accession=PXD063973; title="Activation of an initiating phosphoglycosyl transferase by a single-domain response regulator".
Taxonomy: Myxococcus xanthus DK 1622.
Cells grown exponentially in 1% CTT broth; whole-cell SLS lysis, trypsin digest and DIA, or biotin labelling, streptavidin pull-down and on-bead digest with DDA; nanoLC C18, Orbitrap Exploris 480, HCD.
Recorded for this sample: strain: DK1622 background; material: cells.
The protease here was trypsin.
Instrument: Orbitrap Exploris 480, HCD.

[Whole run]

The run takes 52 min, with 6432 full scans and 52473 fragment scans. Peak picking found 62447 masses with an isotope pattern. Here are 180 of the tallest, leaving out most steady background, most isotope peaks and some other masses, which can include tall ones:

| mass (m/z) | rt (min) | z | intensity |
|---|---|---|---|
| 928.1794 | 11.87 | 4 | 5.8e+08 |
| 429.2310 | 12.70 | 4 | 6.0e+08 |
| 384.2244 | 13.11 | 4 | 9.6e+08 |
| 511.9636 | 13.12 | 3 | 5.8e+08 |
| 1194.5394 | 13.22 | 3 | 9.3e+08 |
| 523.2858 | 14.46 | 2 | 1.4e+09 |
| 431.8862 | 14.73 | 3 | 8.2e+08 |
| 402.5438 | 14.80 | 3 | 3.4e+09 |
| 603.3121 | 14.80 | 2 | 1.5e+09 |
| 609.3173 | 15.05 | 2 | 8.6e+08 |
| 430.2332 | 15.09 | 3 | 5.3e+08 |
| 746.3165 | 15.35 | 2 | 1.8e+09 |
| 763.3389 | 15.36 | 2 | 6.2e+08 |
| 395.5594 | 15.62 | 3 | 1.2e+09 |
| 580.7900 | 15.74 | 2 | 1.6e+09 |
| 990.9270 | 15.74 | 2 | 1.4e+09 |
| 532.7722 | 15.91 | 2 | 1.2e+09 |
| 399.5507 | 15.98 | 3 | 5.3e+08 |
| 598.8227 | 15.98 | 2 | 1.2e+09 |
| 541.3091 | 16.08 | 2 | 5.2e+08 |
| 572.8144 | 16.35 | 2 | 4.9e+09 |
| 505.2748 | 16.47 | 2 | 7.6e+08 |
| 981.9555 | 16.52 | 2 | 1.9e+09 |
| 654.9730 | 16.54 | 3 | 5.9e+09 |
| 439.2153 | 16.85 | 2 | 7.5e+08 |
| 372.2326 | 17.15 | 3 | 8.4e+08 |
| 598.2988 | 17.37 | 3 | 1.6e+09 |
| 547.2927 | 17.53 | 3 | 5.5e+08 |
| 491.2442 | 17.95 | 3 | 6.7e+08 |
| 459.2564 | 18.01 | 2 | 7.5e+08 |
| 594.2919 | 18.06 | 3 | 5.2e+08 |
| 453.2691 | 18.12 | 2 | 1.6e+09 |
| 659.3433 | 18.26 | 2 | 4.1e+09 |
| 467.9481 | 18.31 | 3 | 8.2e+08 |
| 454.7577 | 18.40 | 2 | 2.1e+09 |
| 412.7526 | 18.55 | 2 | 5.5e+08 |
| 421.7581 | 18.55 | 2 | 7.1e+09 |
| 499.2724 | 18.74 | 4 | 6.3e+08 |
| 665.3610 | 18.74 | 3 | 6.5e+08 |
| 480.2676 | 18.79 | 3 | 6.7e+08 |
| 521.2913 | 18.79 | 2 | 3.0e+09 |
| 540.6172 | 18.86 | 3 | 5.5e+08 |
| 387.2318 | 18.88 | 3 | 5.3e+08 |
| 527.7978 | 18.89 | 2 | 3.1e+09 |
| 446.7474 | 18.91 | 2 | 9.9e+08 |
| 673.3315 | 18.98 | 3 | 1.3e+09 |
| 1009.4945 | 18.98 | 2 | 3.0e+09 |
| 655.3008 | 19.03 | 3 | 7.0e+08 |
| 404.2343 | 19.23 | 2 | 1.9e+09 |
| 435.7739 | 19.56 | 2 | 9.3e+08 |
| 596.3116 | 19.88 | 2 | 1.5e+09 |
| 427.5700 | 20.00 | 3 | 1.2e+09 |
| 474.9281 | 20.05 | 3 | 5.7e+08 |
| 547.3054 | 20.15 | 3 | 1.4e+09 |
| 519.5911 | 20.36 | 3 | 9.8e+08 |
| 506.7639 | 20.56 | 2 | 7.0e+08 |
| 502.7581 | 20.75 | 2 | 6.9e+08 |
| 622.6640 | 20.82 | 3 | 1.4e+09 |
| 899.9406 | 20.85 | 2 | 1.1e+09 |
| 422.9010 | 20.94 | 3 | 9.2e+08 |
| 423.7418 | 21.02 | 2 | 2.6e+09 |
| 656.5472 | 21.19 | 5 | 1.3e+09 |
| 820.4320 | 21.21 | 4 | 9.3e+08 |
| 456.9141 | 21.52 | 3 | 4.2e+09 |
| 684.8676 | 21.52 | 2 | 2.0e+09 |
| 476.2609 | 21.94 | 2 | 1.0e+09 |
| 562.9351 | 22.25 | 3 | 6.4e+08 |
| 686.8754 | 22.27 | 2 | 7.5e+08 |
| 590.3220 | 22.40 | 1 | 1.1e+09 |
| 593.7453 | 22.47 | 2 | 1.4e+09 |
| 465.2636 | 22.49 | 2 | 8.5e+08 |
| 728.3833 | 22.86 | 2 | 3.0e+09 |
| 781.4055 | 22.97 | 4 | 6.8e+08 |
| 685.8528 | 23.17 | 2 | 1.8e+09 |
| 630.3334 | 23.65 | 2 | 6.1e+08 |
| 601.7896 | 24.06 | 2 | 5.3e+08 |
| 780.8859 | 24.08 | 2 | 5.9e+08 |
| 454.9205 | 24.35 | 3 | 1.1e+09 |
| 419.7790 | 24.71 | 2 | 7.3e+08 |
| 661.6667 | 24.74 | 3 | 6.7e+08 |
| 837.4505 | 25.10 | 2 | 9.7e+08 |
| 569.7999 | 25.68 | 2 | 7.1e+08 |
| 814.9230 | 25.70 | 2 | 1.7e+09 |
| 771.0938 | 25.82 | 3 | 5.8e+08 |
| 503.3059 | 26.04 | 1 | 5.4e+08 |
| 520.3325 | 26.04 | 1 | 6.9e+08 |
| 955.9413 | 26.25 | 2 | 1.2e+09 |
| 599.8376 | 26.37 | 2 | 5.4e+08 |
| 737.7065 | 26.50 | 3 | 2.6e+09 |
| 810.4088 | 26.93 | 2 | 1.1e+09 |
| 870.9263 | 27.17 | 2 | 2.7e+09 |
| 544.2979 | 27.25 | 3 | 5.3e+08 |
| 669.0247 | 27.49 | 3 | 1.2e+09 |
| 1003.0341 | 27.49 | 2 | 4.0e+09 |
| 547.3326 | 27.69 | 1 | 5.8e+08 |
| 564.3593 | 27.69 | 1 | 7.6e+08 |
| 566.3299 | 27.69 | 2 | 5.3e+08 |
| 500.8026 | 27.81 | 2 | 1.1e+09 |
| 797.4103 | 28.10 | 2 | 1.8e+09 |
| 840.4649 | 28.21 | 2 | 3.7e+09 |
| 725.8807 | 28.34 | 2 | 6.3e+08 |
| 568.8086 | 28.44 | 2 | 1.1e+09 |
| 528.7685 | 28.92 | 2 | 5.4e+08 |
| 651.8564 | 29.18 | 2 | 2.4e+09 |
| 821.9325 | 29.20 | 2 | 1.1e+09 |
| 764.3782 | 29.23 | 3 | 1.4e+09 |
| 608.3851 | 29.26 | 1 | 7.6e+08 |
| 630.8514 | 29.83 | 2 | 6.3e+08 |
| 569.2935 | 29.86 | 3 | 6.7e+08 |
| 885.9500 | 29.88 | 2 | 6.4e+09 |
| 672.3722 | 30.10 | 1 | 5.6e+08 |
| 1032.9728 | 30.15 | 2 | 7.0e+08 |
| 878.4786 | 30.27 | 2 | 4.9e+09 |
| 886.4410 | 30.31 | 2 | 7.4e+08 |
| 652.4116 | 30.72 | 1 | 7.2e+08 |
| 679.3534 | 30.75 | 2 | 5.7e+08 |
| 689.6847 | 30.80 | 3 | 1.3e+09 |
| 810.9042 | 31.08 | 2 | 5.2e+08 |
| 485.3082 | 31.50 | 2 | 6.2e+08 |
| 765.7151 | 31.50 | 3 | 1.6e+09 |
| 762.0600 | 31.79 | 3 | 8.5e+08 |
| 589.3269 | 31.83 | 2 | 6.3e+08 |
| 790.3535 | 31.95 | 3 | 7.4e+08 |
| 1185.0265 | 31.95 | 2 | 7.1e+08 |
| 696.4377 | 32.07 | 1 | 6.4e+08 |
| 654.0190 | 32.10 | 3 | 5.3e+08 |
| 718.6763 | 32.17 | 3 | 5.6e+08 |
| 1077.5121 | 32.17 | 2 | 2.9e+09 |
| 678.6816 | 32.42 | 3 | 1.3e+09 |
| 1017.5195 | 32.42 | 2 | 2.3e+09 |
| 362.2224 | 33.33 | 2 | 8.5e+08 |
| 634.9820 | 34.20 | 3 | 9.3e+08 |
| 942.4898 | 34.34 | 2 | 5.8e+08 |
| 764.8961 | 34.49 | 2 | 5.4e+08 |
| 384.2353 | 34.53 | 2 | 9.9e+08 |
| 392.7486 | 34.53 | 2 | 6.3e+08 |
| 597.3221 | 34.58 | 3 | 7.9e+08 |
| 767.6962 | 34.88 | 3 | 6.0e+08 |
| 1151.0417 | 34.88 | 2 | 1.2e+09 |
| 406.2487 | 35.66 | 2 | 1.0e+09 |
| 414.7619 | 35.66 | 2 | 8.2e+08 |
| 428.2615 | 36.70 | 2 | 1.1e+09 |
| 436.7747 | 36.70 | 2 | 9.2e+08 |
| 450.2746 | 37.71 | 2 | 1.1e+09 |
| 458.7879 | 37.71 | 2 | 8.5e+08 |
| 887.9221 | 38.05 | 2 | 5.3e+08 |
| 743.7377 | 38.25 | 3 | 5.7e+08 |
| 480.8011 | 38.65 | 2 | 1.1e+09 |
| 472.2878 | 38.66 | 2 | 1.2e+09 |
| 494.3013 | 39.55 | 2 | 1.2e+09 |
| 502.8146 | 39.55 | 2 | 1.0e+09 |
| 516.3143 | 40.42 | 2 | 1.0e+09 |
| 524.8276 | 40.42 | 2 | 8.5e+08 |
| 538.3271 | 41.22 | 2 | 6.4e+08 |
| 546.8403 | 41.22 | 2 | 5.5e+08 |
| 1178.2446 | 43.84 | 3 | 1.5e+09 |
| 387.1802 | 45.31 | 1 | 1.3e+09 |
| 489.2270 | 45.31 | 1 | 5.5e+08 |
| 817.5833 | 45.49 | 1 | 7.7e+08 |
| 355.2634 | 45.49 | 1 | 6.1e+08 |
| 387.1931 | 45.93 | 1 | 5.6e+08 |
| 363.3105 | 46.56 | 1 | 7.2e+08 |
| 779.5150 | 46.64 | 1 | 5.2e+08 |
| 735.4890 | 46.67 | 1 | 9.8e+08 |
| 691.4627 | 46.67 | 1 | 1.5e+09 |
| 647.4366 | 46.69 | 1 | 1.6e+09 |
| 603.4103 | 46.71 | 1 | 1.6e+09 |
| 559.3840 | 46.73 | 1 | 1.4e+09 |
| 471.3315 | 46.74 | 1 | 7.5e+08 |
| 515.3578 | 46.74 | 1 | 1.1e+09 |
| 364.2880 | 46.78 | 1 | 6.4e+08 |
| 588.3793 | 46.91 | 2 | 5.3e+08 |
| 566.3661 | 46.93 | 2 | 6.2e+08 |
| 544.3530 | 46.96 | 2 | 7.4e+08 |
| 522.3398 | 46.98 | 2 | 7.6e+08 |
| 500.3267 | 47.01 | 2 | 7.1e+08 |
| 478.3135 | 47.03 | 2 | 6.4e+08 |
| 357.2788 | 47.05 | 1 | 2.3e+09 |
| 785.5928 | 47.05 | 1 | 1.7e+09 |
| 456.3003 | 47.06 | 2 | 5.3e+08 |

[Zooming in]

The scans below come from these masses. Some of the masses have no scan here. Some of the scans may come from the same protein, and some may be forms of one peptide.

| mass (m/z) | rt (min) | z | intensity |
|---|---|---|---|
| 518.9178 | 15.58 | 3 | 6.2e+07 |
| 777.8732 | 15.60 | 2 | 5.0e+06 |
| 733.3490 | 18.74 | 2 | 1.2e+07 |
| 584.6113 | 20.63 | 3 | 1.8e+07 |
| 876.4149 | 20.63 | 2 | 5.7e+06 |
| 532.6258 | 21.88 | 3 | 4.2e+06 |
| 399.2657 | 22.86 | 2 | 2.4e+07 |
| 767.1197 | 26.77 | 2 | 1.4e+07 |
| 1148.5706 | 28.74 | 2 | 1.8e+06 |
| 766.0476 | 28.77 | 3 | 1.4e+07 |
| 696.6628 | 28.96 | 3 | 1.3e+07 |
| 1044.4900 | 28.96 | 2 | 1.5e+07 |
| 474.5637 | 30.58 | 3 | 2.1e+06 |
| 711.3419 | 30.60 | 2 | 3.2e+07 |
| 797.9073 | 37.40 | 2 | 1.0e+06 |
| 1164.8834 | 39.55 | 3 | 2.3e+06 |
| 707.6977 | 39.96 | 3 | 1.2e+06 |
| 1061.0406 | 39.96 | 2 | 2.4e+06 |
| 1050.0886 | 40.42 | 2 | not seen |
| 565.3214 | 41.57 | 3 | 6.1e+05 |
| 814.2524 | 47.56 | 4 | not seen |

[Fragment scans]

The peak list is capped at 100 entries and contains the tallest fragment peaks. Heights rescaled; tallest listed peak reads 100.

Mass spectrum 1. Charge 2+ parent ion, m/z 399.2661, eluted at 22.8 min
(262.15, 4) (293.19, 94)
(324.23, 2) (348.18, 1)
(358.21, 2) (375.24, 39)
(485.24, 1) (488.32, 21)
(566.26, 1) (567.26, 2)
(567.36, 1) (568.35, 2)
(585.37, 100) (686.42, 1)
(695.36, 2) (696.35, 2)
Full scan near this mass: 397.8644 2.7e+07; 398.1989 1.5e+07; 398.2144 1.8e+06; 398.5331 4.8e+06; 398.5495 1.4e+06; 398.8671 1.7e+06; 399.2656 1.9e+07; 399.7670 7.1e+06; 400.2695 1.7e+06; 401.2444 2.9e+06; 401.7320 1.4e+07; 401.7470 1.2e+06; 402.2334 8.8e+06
Peaks accounted for: 262.15 (y2), 375.24 (y3), 488.32 (y4), 585.37 (y5), 293.19 (y5++), 358.21 (y3-NH3), 567.36 (y5-H2O), 568.35 (y5-NH3), 324.23 (internal IPI)
Possible sequences: {"VIPIISR": 0.98}

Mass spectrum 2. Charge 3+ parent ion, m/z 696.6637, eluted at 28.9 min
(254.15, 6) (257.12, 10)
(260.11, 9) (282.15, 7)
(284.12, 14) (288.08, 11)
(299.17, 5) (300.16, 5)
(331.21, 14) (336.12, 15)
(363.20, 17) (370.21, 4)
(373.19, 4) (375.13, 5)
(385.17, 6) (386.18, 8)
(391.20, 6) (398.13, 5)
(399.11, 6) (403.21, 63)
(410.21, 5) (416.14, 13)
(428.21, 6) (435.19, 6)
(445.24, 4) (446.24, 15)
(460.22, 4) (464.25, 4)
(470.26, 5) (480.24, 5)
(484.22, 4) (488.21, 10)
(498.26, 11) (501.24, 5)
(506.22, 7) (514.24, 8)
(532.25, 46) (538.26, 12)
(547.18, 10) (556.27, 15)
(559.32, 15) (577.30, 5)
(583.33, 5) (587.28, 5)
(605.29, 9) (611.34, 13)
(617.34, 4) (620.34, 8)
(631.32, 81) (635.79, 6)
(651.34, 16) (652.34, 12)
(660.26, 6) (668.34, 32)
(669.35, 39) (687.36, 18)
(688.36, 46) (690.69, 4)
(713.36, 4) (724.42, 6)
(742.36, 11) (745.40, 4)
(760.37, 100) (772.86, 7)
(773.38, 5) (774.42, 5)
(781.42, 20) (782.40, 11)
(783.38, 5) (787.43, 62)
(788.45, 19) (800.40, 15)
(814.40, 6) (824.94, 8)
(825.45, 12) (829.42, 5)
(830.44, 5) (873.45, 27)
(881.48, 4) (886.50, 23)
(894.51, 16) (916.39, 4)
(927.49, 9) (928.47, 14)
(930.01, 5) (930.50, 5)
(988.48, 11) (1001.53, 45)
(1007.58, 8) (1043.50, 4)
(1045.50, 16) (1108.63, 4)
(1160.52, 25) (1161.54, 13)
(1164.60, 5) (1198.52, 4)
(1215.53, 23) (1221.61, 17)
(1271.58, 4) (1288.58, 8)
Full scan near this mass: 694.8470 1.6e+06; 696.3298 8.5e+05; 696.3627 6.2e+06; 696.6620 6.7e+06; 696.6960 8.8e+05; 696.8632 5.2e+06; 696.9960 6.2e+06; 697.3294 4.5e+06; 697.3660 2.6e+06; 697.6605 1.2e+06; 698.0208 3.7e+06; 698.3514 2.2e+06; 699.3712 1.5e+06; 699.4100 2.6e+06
Peaks accounted for: 403.21 (y3), 532.25 (y4), 631.32 (y5), 760.37 (y6), 873.45 (y7), 988.48 (y8), 1045.50 (y9), 1160.52 (y10), 1288.58 (y11), 300.16 (b3), 428.21 (b4), 556.27 (b5), 669.35 (b6), 800.40 (b7), 1215.53 (b11), 386.18 (y3-NH3), 514.24 (y4-H2O), 742.36 (y6-H2O), 635.79 (y11-H2O++), 282.15 (b3-H2O), 410.21 (b4-H2O), 538.26 (b5-H2O), 651.34 (b6-H2O), 257.12 (internal QQ), 260.11 (internal MQ), 288.08 (internal DGD), 299.17 (internal AVQ), 370.21 (internal QQL), 375.13 (internal MQD), 416.14 (internal QDGD), 488.21 (internal LMQD)
Possible sequences: {"EAVQQLMQDGDIEVEPMR": 0.99}
Likely also present: GLGYDVVEIDVGR (2+), giving 331.21 (y3), 391.20 (b4), 446.24 (y4), 506.22 (b5), 559.32 (y5), 605.29 (b6), 688.36 (y6), 787.43 (y7), 886.50 (y8), 1001.53 (y9), 1164.60 (y10), 1221.61 (y11)

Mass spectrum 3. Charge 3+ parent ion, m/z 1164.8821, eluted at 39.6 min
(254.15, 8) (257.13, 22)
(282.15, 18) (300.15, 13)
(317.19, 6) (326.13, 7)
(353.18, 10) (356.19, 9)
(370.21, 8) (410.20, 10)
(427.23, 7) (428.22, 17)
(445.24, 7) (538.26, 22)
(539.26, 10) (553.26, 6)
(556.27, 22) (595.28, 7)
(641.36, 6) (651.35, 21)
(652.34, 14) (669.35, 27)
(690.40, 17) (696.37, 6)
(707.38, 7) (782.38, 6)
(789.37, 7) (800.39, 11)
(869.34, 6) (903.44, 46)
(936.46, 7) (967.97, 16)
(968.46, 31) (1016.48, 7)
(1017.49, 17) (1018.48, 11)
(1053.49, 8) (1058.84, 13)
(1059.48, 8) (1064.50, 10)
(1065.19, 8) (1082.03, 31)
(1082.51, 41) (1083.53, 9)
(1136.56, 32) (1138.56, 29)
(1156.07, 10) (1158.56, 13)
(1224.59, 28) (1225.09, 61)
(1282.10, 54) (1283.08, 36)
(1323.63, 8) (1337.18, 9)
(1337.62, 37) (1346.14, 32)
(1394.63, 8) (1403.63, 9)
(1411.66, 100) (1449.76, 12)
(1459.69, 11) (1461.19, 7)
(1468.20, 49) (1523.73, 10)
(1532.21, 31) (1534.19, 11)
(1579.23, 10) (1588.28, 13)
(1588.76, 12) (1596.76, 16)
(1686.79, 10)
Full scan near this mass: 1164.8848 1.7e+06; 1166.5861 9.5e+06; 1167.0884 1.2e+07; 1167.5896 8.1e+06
Peaks accounted for: 690.40 (y6), 936.46 (y8), 1136.56 (y10), 903.44 (y16++), 967.97 (y17++), 1017.49 (y18++), 1082.03 (y19++), 1138.56 (y20++), 1224.59 (y22++), 1282.10 (y23++), 1346.14 (y24++), 1411.66 (y25++), 1468.20 (y26++), 1532.21 (y27++), 1064.50 (y28+++), 300.15 (b3), 428.22 (b4), 556.27 (b5), 669.35 (b6), 800.39 (b7), 1337.62 (y24-NH3++), 1459.69 (y26-NH3++), 1523.73 (y27-NH3++), 282.15 (b3-H2O), 410.20 (b4-H2O), 538.26 (b5-H2O), 651.35 (b6-H2O), 652.34 (b6-NH3), 782.38 (b7-H2O), 1082.51 (b10-H2O), 641.36 (a6), 1158.56 (parent-NH3+++), 257.13 (internal QQ), 356.19 (internal VQQ), 370.21 (internal QQL), 968.46 (y17++ 13C), 1225.09 (y22++ 13C)
Possible sequences: {"EAVQQLMQDGDIEVEPMRVADAEMDLSAIMR via the M+2 peak": 0.99}

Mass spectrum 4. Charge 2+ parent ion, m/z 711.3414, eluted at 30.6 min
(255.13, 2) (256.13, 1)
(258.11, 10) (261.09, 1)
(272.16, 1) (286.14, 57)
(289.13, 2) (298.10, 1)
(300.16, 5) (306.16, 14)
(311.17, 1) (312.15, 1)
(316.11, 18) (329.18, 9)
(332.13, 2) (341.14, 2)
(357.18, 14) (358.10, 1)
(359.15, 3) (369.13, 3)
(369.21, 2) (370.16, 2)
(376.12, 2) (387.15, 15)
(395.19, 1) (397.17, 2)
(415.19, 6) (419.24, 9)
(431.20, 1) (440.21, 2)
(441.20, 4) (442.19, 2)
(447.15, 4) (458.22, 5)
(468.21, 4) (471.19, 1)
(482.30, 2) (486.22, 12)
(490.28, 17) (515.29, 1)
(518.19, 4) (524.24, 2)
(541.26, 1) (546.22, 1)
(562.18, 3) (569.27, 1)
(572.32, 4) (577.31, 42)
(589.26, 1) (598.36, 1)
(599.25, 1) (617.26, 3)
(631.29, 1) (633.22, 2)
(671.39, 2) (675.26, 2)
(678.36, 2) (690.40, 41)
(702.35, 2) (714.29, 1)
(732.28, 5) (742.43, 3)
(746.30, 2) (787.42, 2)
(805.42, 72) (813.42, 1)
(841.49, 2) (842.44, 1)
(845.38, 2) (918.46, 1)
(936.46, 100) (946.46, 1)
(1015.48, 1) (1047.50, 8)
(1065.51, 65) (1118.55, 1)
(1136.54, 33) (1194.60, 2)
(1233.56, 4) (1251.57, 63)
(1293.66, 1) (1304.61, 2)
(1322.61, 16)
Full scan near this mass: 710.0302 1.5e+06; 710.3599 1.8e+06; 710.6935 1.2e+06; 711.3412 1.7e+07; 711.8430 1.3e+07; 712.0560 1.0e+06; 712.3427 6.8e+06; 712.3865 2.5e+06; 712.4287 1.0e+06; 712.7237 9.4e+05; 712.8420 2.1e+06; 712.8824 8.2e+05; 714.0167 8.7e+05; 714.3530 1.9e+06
Peaks accounted for: 306.16 (y2), 419.24 (y3), 490.28 (y4), 577.31 (y5), 690.40 (y6), 805.42 (y7), 936.46 (y8), 1065.51 (y9), 1136.54 (y10), 1251.57 (y11), 1322.61 (y12), 286.14 (b3), 357.18 (b4), 486.22 (b5), 617.26 (b6), 732.28 (b7), 289.13 (y2-NH3), 787.42 (y7-H2O), 918.46 (y8-H2O), 1047.50 (y9-H2O), 1233.56 (y11-H2O), 1304.61 (y12-H2O), 468.21 (b5-H2O), 599.25 (b6-H2O), 329.18 (a4), 458.22 (a5), 589.26 (a6), 258.11 (internal ADA), 261.09 (internal EM), 272.16 (internal LSA), 298.10 (internal DAE-H2O), 316.11 (internal DAE), 332.13 (internal AEM), 358.10 (internal EMD-H2O), 376.12 (internal EMD), 387.15 (internal ADAE), 447.15 (internal DAEM)
Possible sequences: {"VADAEMDLSAIMR": 0.99}

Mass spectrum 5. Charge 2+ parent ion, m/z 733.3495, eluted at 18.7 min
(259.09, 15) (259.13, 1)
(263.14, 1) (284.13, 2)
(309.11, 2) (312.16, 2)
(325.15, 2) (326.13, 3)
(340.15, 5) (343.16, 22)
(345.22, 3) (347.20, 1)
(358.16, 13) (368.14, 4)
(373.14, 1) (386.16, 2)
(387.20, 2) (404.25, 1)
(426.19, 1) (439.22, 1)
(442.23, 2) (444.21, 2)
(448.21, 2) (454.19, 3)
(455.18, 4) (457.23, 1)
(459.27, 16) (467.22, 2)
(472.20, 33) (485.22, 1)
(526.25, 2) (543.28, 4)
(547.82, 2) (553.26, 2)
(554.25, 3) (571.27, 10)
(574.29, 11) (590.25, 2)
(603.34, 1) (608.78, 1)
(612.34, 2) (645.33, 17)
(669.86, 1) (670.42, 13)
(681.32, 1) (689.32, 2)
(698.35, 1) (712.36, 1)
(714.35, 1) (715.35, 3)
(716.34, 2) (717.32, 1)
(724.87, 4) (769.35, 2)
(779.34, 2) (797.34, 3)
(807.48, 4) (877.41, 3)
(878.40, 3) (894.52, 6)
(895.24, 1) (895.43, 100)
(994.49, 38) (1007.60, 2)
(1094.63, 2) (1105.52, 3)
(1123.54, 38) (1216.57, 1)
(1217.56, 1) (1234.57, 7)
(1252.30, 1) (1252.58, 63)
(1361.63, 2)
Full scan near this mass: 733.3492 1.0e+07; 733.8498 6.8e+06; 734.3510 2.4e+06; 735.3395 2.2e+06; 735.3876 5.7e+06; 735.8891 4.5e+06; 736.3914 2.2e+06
Peaks accounted for: 345.22 (y3), 459.27 (y4), 574.29 (y5), 645.33 (y6), 895.43 (y8), 448.21 (y8++), 994.49 (y9), 1123.54 (y10), 1252.58 (y11), 343.16 (b3), 472.20 (b4), 571.27 (b5), 714.35 (y7-H2O), 877.41 (y8-H2O), 878.40 (y8-NH3), 1105.52 (y10-H2O), 1234.57 (y11-H2O), 325.15 (b3-H2O), 326.13 (b3-NH3), 454.19 (b4-H2O), 455.18 (b4-NH3), 553.26 (b5-H2O), 554.25 (b5-NH3), 444.21 (a4), 543.28 (a5), 259.09 (internal EE), 263.14 (internal VY), 340.15 (internal VEE-H2O), 358.16 (internal VEE), 457.23 (internal VEEV)
Possible sequences: {"NVEEVYSADNGLR": 0.99}

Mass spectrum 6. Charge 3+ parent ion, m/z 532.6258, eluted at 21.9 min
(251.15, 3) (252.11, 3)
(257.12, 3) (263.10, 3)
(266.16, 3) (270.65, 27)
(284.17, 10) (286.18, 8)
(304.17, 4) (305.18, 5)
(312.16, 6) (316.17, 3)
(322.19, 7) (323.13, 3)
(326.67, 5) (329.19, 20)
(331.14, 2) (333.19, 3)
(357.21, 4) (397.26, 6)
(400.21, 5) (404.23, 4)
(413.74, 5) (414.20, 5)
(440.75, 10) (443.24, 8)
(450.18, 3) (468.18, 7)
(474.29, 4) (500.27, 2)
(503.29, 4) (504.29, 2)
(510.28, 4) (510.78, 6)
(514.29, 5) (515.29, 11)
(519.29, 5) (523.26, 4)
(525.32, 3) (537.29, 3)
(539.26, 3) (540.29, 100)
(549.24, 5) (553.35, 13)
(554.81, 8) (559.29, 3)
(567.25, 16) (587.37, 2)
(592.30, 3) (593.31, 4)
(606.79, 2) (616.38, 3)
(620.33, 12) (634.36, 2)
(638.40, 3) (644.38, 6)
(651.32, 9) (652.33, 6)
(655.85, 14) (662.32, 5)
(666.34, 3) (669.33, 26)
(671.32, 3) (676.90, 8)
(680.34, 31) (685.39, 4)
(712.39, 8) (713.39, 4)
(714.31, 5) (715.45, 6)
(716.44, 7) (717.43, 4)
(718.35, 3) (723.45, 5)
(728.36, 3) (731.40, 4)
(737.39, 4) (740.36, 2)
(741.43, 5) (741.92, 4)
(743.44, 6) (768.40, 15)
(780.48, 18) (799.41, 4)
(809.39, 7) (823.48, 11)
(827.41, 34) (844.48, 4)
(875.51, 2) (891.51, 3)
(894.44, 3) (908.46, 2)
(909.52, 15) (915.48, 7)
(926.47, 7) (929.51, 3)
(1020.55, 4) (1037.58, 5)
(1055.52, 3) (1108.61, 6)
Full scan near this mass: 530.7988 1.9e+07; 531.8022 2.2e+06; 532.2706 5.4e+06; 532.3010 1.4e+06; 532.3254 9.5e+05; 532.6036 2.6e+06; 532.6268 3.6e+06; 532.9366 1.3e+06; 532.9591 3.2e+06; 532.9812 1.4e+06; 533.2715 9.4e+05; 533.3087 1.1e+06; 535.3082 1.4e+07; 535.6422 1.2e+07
Peaks accounted for: 284.17 (y2), 397.26 (y3), 553.35 (y5), 723.45 (y7), 780.48 (y8), 909.52 (y9), 1037.58 (y10), 519.29 (y10++), 1108.61 (y11), 554.81 (y11++), 620.33 (y12++), 655.85 (y13++), 712.39 (y14++), 286.18 (b3), 357.21 (b4), 559.29 (b6), 266.16 (y2-H2O), 891.51 (y9-H2O), 1020.55 (y10-NH3), 510.28 (y10-H2O++), 510.78 (y10-NH3++), 669.33 (b7-H2O), 316.17 (internal IAM), 331.14 (internal MAQ)
Possible sequences: {"TAIAMAQEGGIGVIHK": 0.99}
Likely also present: GGHTDVLFVEPNPGR (3+), giving 252.11 (b3), 329.19 (y3), 443.24 (y4), 468.18 (b5), 540.29 (y5), 567.25 (b6), 680.34 (b7), 768.40 (y7), 827.41 (b8), 1055.52 (b10)

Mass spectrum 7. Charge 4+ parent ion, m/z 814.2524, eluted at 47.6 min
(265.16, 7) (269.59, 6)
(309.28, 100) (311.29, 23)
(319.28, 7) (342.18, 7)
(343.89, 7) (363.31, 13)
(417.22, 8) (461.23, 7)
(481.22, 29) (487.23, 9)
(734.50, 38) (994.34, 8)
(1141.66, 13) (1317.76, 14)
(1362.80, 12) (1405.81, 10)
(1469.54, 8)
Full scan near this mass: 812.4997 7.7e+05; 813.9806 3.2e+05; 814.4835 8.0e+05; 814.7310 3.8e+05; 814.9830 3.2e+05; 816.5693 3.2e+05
Peaks accounted for: nothing assigned
Possible sequences: no reliable match

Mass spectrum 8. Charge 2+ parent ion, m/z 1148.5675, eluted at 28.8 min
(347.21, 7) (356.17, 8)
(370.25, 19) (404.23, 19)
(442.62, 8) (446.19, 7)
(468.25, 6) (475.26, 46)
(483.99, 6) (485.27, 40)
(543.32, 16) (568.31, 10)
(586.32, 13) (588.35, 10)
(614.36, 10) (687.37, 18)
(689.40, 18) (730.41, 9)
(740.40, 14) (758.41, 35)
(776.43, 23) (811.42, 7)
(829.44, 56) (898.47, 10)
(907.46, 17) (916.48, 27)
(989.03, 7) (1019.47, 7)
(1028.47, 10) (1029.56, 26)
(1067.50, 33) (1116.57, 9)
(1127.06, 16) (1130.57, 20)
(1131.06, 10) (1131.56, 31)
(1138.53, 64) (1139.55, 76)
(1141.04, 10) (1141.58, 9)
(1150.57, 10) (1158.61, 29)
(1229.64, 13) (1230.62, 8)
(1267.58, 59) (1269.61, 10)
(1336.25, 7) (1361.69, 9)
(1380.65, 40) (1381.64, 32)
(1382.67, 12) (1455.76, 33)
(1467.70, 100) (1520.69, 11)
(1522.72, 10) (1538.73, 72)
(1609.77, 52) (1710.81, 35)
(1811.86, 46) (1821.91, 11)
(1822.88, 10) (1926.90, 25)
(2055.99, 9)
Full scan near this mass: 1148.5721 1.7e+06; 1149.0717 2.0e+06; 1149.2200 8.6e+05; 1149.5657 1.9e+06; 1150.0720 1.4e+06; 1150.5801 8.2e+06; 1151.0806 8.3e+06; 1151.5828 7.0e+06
Peaks accounted for: 347.21 (y3), 404.23 (y4), 475.26 (y5), 588.35 (y6), 689.40 (y7), 776.43 (y8), 907.46 (y9), 1067.50 (y10), 1138.53 (y11), 1267.58 (y12), 1380.65 (y13), 1467.70 (y14), 1538.73 (y15), 1609.77 (y16), 1710.81 (y17), 1811.86 (y18), 1926.90 (y19), 370.25 (b3), 485.27 (b4), 586.32 (b5), 687.37 (b6), 758.41 (b7), 829.44 (b8), 916.48 (b9), 1029.56 (b10), 1158.61 (b11), 1229.64 (b12), 1520.69 (b14), 1019.47 (y20-NH3++), 468.25 (b4-NH3), 568.31 (b5-H2O), 740.40 (b7-H2O), 811.42 (b8-H2O), 898.47 (b9-H2O), 1141.58 (b11-NH3), 730.41 (a7), 1139.55 (parent-H2O++), 446.19 (internal QDTT)
Possible sequences: {"KIQDTTAASLEAC[Carbamidomethyl]MSTIAGTAR": 0.99}

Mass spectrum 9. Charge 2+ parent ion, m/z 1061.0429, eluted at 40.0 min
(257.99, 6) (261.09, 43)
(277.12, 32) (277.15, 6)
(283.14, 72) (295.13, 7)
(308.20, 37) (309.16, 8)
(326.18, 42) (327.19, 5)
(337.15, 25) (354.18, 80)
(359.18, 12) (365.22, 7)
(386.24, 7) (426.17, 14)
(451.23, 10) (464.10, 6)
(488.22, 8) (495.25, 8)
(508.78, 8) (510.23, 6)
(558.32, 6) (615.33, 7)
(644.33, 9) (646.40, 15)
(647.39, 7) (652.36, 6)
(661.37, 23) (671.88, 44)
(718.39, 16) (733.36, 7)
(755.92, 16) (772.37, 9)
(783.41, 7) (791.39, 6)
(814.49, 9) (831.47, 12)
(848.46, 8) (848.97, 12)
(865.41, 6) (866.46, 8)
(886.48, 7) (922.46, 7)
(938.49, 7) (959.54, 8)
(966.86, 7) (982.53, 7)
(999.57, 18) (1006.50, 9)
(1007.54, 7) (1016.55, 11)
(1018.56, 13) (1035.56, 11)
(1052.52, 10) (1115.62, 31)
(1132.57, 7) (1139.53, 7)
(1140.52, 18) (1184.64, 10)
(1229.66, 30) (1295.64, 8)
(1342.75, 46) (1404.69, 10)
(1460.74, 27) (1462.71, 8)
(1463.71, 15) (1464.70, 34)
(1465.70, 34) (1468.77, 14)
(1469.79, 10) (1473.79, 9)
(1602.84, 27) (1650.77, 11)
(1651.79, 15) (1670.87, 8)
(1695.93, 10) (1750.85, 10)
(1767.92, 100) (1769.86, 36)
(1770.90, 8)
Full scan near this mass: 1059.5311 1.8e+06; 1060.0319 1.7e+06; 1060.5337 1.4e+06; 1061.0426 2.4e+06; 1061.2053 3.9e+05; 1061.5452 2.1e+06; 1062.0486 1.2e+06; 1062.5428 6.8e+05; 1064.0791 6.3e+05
Peaks accounted for: 295.13 (y2), 426.17 (y3), 1460.74 (y14), 1670.87 (y16), 1767.92 (y17), 283.14 (b3), 354.18 (b4), 451.23 (b5), 661.37 (b7), 718.39 (b8), 886.48 (b10), 999.57 (b11), 1184.64 (b13), 1468.77 (b16), 1695.93 (b18), 277.12 (y2-H2O), 1750.85 (y17-NH3), 337.15 (b4-NH3), 644.33 (b7-NH3), 982.53 (b11-NH3), 326.18 (a4), 1052.52 (parent-NH3++), 308.20 (internal PPI), 359.18 (internal NIM), 488.22 (internal NIME)
Possible sequences: {"ANPAPPIGPALGQQGVNIMEF": 0.99}

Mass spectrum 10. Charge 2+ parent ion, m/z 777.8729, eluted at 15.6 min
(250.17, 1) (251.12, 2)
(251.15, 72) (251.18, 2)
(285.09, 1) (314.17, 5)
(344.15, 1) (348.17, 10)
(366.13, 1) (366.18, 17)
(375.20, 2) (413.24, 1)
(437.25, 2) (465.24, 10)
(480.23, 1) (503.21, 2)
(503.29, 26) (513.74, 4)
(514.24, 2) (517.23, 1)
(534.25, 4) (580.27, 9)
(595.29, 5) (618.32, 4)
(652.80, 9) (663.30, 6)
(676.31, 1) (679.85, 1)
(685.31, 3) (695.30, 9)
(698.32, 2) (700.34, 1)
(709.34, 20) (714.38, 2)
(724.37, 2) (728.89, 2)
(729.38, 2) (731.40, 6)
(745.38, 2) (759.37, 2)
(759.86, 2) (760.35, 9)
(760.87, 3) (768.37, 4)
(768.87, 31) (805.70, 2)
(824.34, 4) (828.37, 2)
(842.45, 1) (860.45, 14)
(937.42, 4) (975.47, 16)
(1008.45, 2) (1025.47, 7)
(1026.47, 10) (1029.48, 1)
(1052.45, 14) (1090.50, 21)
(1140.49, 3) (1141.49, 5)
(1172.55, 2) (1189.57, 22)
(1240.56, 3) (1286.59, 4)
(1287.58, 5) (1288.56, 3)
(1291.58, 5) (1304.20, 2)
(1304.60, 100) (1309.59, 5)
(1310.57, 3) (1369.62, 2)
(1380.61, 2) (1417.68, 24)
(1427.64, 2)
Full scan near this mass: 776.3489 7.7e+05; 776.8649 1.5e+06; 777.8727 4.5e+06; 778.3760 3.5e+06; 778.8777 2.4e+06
Peaks accounted for: 375.20 (y3), 503.29 (y4), 618.32 (y5), 731.40 (y6), 860.45 (y7), 975.47 (y8), 1090.50 (y9), 1189.57 (y10), 595.29 (y10++), 1304.60 (y11), 652.80 (y11++), 1417.68 (y12), 709.34 (y12++), 251.15 (b2), 366.18 (b3), 465.24 (b4), 580.27 (b5), 695.30 (b6), 824.34 (b7), 937.42 (b8), 1052.45 (b9), 1309.59 (b11), 1380.61 (b12), 714.38 (y6-NH3), 842.45 (y7-H2O), 1172.55 (y10-NH3), 1286.59 (y11-H2O), 1287.58 (y11-NH3), 700.34 (y12-H2O++), 348.17 (b3-H2O), 1291.58 (b11-H2O), 437.25 (a4), 768.87 (parent-H2O++)
Possible sequences: {"HLDVDDEIDKEAR": 0.99}

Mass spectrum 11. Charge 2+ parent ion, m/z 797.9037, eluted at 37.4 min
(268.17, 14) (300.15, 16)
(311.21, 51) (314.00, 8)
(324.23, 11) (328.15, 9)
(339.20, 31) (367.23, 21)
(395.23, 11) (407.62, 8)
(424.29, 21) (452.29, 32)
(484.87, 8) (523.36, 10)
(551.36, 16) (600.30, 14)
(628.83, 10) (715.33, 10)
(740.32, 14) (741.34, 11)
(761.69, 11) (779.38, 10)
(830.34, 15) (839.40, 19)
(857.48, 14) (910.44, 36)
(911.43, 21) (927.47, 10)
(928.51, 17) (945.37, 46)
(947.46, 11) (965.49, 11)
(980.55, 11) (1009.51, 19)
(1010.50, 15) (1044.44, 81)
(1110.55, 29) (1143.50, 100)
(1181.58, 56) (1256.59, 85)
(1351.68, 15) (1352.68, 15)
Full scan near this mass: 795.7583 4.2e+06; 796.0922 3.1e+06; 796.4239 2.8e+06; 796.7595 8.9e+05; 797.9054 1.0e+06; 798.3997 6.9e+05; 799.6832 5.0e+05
Peaks accounted for: 600.30 (y4), 715.33 (y5), 830.34 (y6), 945.37 (y7), 1044.44 (y8), 1143.50 (y9), 1256.59 (y10), 339.20 (b4), 452.29 (b5), 551.36 (b6), 1351.68 (y11-H2O), 1352.68 (y11-NH3), 311.21 (a4), 424.29 (a5), 268.17 (internal GPI)
Possible sequences: {"AGPILVVDDDMFFR": 0.99}

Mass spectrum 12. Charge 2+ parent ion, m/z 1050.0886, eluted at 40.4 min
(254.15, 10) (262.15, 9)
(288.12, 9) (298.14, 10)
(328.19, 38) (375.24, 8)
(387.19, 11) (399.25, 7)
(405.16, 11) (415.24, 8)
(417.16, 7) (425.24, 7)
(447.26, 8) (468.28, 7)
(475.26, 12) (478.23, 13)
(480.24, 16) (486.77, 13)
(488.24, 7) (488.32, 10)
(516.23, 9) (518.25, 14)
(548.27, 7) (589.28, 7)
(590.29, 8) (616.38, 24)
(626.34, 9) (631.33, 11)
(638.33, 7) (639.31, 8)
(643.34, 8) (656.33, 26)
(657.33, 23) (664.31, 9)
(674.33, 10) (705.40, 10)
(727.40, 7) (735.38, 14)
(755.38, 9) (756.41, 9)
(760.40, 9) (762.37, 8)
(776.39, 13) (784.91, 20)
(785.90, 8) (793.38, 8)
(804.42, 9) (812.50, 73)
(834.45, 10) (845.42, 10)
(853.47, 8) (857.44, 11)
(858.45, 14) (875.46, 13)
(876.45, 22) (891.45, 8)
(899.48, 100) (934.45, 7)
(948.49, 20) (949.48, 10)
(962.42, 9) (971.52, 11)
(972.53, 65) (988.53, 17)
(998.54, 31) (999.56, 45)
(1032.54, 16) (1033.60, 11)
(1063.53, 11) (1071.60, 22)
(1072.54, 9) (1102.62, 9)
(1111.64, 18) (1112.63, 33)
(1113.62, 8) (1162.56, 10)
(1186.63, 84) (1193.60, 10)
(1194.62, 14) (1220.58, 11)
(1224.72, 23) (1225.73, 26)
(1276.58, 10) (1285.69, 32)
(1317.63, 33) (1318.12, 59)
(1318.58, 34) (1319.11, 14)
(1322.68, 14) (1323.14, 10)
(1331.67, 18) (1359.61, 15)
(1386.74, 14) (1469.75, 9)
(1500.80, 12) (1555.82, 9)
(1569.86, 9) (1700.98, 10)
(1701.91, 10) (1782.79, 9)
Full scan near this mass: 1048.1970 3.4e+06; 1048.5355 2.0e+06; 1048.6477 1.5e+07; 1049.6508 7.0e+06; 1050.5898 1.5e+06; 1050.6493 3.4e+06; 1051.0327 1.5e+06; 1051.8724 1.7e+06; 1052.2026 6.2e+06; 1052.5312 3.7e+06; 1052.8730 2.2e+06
Peaks accounted for: 899.48 (y9), 998.54 (y10), 1111.64 (y11), 1224.72 (y12), 776.39 (b7), 875.46 (b8), 988.53 (b9), 727.40 (y7-H2O), 643.34 (b6-H2O), 857.44 (b8-H2O), 1225.73 (y12 13C)
Possible sequences: {"LALTFDDVLLVPGESSVVPK": 0.70}

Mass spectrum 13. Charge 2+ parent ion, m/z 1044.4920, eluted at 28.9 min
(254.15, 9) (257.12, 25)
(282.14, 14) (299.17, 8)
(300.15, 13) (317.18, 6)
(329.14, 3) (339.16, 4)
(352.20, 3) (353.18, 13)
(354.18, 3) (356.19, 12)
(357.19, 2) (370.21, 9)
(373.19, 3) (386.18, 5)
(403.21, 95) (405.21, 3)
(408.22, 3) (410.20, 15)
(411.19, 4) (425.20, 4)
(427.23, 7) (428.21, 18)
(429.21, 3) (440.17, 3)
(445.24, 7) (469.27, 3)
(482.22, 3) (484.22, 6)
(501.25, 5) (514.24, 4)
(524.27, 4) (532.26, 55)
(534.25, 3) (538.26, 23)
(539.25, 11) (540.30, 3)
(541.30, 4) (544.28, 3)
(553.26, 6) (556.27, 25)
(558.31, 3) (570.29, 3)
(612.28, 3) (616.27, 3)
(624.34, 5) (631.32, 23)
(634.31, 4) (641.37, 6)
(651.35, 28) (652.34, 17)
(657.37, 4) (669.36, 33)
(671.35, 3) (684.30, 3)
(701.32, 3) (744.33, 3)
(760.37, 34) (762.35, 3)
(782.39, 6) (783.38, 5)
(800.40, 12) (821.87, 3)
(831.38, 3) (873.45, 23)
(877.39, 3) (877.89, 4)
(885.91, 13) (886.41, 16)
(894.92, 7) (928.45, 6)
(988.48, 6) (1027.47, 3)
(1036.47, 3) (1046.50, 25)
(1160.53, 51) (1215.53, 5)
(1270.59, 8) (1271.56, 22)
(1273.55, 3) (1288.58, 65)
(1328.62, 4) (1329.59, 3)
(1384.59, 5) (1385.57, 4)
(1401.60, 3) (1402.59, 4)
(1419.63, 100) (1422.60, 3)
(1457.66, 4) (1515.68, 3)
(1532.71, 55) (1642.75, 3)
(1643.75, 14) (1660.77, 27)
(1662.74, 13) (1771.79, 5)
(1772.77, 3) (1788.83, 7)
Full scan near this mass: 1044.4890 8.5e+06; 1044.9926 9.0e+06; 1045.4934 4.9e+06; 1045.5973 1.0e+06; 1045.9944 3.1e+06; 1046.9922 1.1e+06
The same neutral mass as scan 2, at another charge and at about the same time. The peaks in common include scan 2's y3, y4, y5, y6, y7, y8, y10 and y11.
Peaks accounted for: 403.21 (y3), 532.26 (y4), 631.32 (y5), 760.37 (y6), 873.45 (y7), 988.48 (y8), 1160.53 (y10), 1288.58 (y11), 1419.63 (y12), 1532.71 (y13), 1660.77 (y14), 1788.83 (y15), 894.92 (y15++), 300.15 (b3), 428.21 (b4), 556.27 (b5), 669.36 (b6), 800.40 (b7), 928.45 (b8), 1215.53 (b11), 1328.62 (b12), 1457.66 (b13), 386.18 (y3-NH3), 514.24 (y4-H2O), 1271.56 (y11-NH3), 1401.60 (y12-H2O), 1402.59 (y12-NH3), 701.32 (y12-H2O++), 1515.68 (y13-NH3), 1642.75 (y14-H2O), 1643.75 (y14-NH3), 1771.79 (y15-NH3), 885.91 (y15-H2O++), 886.41 (y15-NH3++), 282.14 (b3-H2O), 410.20 (b4-H2O), 538.26 (b5-H2O), 651.35 (b6-H2O), 782.39 (b7-H2O), 783.38 (b7-NH3), 641.37 (a6), 257.12 (internal QQ), 299.17 (internal AVQ), 356.19 (internal VQQ), 370.21 (internal QQL), 427.23 (internal AVQQ), 501.25 (internal QQLM)
Possible sequences: {"EAVQQLMQDGDIEVEPMR": 0.99}

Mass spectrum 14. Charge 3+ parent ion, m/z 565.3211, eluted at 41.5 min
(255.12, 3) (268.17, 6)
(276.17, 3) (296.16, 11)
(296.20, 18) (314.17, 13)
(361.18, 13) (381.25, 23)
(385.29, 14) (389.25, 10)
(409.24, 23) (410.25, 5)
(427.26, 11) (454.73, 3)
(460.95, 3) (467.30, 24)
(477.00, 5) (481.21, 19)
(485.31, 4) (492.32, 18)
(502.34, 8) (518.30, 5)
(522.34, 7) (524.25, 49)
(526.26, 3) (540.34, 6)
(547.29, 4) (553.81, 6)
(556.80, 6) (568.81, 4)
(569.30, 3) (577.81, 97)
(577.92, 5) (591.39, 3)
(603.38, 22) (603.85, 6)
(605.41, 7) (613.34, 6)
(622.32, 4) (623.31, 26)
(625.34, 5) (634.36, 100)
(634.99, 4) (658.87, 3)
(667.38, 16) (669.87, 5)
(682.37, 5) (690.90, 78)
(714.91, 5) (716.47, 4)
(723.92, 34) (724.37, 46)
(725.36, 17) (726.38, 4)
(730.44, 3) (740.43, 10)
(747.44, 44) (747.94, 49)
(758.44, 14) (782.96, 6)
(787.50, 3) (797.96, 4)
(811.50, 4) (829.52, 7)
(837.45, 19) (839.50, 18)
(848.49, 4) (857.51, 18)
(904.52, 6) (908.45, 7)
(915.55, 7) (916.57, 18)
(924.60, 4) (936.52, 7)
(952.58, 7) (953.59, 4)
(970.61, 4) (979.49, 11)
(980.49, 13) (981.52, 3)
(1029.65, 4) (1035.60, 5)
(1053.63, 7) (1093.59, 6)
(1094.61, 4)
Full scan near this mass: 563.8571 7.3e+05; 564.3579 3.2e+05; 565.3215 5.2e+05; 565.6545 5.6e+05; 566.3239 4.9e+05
Peaks accounted for: nothing assigned
Possible sequences: none found

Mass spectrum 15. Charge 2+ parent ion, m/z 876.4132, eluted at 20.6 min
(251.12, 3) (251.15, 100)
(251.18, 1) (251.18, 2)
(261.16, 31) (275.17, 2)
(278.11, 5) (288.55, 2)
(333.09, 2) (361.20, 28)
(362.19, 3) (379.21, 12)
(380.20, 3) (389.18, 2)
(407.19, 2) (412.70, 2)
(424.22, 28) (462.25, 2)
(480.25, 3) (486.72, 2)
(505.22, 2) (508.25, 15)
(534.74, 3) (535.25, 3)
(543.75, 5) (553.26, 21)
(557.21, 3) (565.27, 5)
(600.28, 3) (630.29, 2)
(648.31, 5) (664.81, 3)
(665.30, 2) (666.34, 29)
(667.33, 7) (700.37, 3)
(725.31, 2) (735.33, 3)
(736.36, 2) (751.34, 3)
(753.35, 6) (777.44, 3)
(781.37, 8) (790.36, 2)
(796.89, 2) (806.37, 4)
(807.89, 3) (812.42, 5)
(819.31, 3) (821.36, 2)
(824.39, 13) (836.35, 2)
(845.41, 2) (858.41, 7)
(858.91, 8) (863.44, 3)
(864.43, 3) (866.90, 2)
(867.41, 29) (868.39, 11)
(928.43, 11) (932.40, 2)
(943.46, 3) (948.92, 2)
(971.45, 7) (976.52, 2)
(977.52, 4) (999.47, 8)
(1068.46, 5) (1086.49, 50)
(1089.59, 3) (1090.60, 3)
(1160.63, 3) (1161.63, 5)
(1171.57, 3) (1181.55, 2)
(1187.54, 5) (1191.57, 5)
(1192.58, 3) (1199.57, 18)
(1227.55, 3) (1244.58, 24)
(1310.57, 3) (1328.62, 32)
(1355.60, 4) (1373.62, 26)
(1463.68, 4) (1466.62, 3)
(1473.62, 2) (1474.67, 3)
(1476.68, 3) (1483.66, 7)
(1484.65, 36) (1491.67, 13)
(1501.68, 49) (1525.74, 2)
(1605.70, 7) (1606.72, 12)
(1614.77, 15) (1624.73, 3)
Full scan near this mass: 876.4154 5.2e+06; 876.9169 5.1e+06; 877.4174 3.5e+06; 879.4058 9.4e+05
Peaks accounted for: 261.16 (y2), 424.22 (y3), 553.26 (y4), 666.34 (y5), 781.37 (y6), 928.43 (y7), 999.47 (y8), 1187.54 (y10), 1244.58 (y11), 1373.62 (y12), 1501.68 (y13), 751.34 (y13++), 1614.77 (y14), 807.89 (y14++), 251.15 (b2), 379.21 (b3), 508.25 (b4), 565.27 (b5), 753.35 (b7), 824.39 (b8), 412.70 (b8++), 971.45 (b9), 1086.49 (b10), 543.75 (b10++), 1199.57 (b11), 600.28 (b11++), 1328.62 (b12), 664.81 (b12++), 1491.67 (b13), 1605.70 (b14), 407.19 (y3-NH3), 535.25 (y4-H2O), 1227.55 (y11-NH3), 1355.60 (y12-H2O), 1483.66 (y13-H2O), 1484.65 (y13-NH3), 361.20 (b3-H2O), 648.31 (b6-H2O), 735.33 (b7-H2O), 806.37 (b8-H2O), 1068.46 (b10-H2O), 534.74 (b10-H2O++), 1181.55 (b11-H2O), 1474.67 (b13-NH3), 943.46 (a9), 1171.57 (a11), 1463.68 (a13), 867.41 (parent-H2O++), 278.11 (internal YN)
Possible sequences: {"HLQEGTSAFDIEYNK": 0.99}

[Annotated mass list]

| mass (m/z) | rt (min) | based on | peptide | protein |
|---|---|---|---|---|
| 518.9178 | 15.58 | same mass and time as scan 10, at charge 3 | HLDVDDEIDKEAR | DUF507 domain-containing protein (Q1D920) |
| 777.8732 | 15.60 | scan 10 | HLDVDDEIDKEAR | DUF507 domain-containing protein (Q1D920) |
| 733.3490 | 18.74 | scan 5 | NVEEVYSADNGLR | DUF507 domain-containing protein (Q1D920) |
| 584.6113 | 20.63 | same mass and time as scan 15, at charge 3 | HLQEGTSAFDIEYNK | DUF507 domain-containing protein (Q1D920) |
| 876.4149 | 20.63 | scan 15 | HLQEGTSAFDIEYNK | DUF507 domain-containing protein (Q1D920) |
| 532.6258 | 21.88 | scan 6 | TAIAMAQEGGIGVIHK | guaB |
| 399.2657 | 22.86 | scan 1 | VIPIISR | DUF507 domain-containing protein (Q1D920) |
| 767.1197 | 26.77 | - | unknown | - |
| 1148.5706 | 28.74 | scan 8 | KIQDTTAASLEAC[Carbamidomethyl]MSTIAGTAR | rplK |
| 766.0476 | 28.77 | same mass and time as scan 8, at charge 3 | KIQDTTAASLEAC[Carbamidomethyl]MSTIAGTAR | rplK |
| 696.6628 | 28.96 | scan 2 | EAVQQLMQDGDIEVEPMR | DUF507 domain-containing protein (Q1D920) |
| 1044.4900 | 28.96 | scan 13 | EAVQQLMQDGDIEVEPMR | DUF507 domain-containing protein (Q1D920) |
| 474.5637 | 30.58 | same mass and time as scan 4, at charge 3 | VADAEMDLSAIMR | DUF507 domain-containing protein (Q1D920) |
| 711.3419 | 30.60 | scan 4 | VADAEMDLSAIMR | DUF507 domain-containing protein (Q1D920) |
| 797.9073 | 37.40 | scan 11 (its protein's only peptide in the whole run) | AGPILVVDDDMFFR | Response regulator/GGDEF/GAF domain protein (Q1D2B5) (rests on one peptide) |
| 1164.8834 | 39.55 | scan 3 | EAVQQLMQDGDIEVEPMRVADAEMDLSAIMR via the M+2 peak | DUF507 domain-containing protein (Q1D920) |
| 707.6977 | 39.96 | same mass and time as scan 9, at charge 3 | ANPAPPIGPALGQQGVNIMEF | rplK |
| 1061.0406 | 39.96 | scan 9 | ANPAPPIGPALGQQGVNIMEF | rplK |
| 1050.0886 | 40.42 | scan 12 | LALTFDDVLLVPGESSVVPK (uncertain) | guaB, if the peptide is right |
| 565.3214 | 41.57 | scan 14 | unknown | - |
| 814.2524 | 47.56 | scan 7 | unknown | - |

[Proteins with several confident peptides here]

- Scans 1, 2, 3, 4, 5, 10, 13 and 15: 7 peptides of DUF507 domain-containing protein (MXAN_2634, Q1D920). These scans cover residues 7-44, 107-119, 129-141 and 146-160 of its 172 residues.
- Scans 8 and 9: 2 peptides of Large ribosomal subunit protein uL11 (rplK, Q1D7U7). These scans cover residues 17-37 and 119-140 of its 148 residues.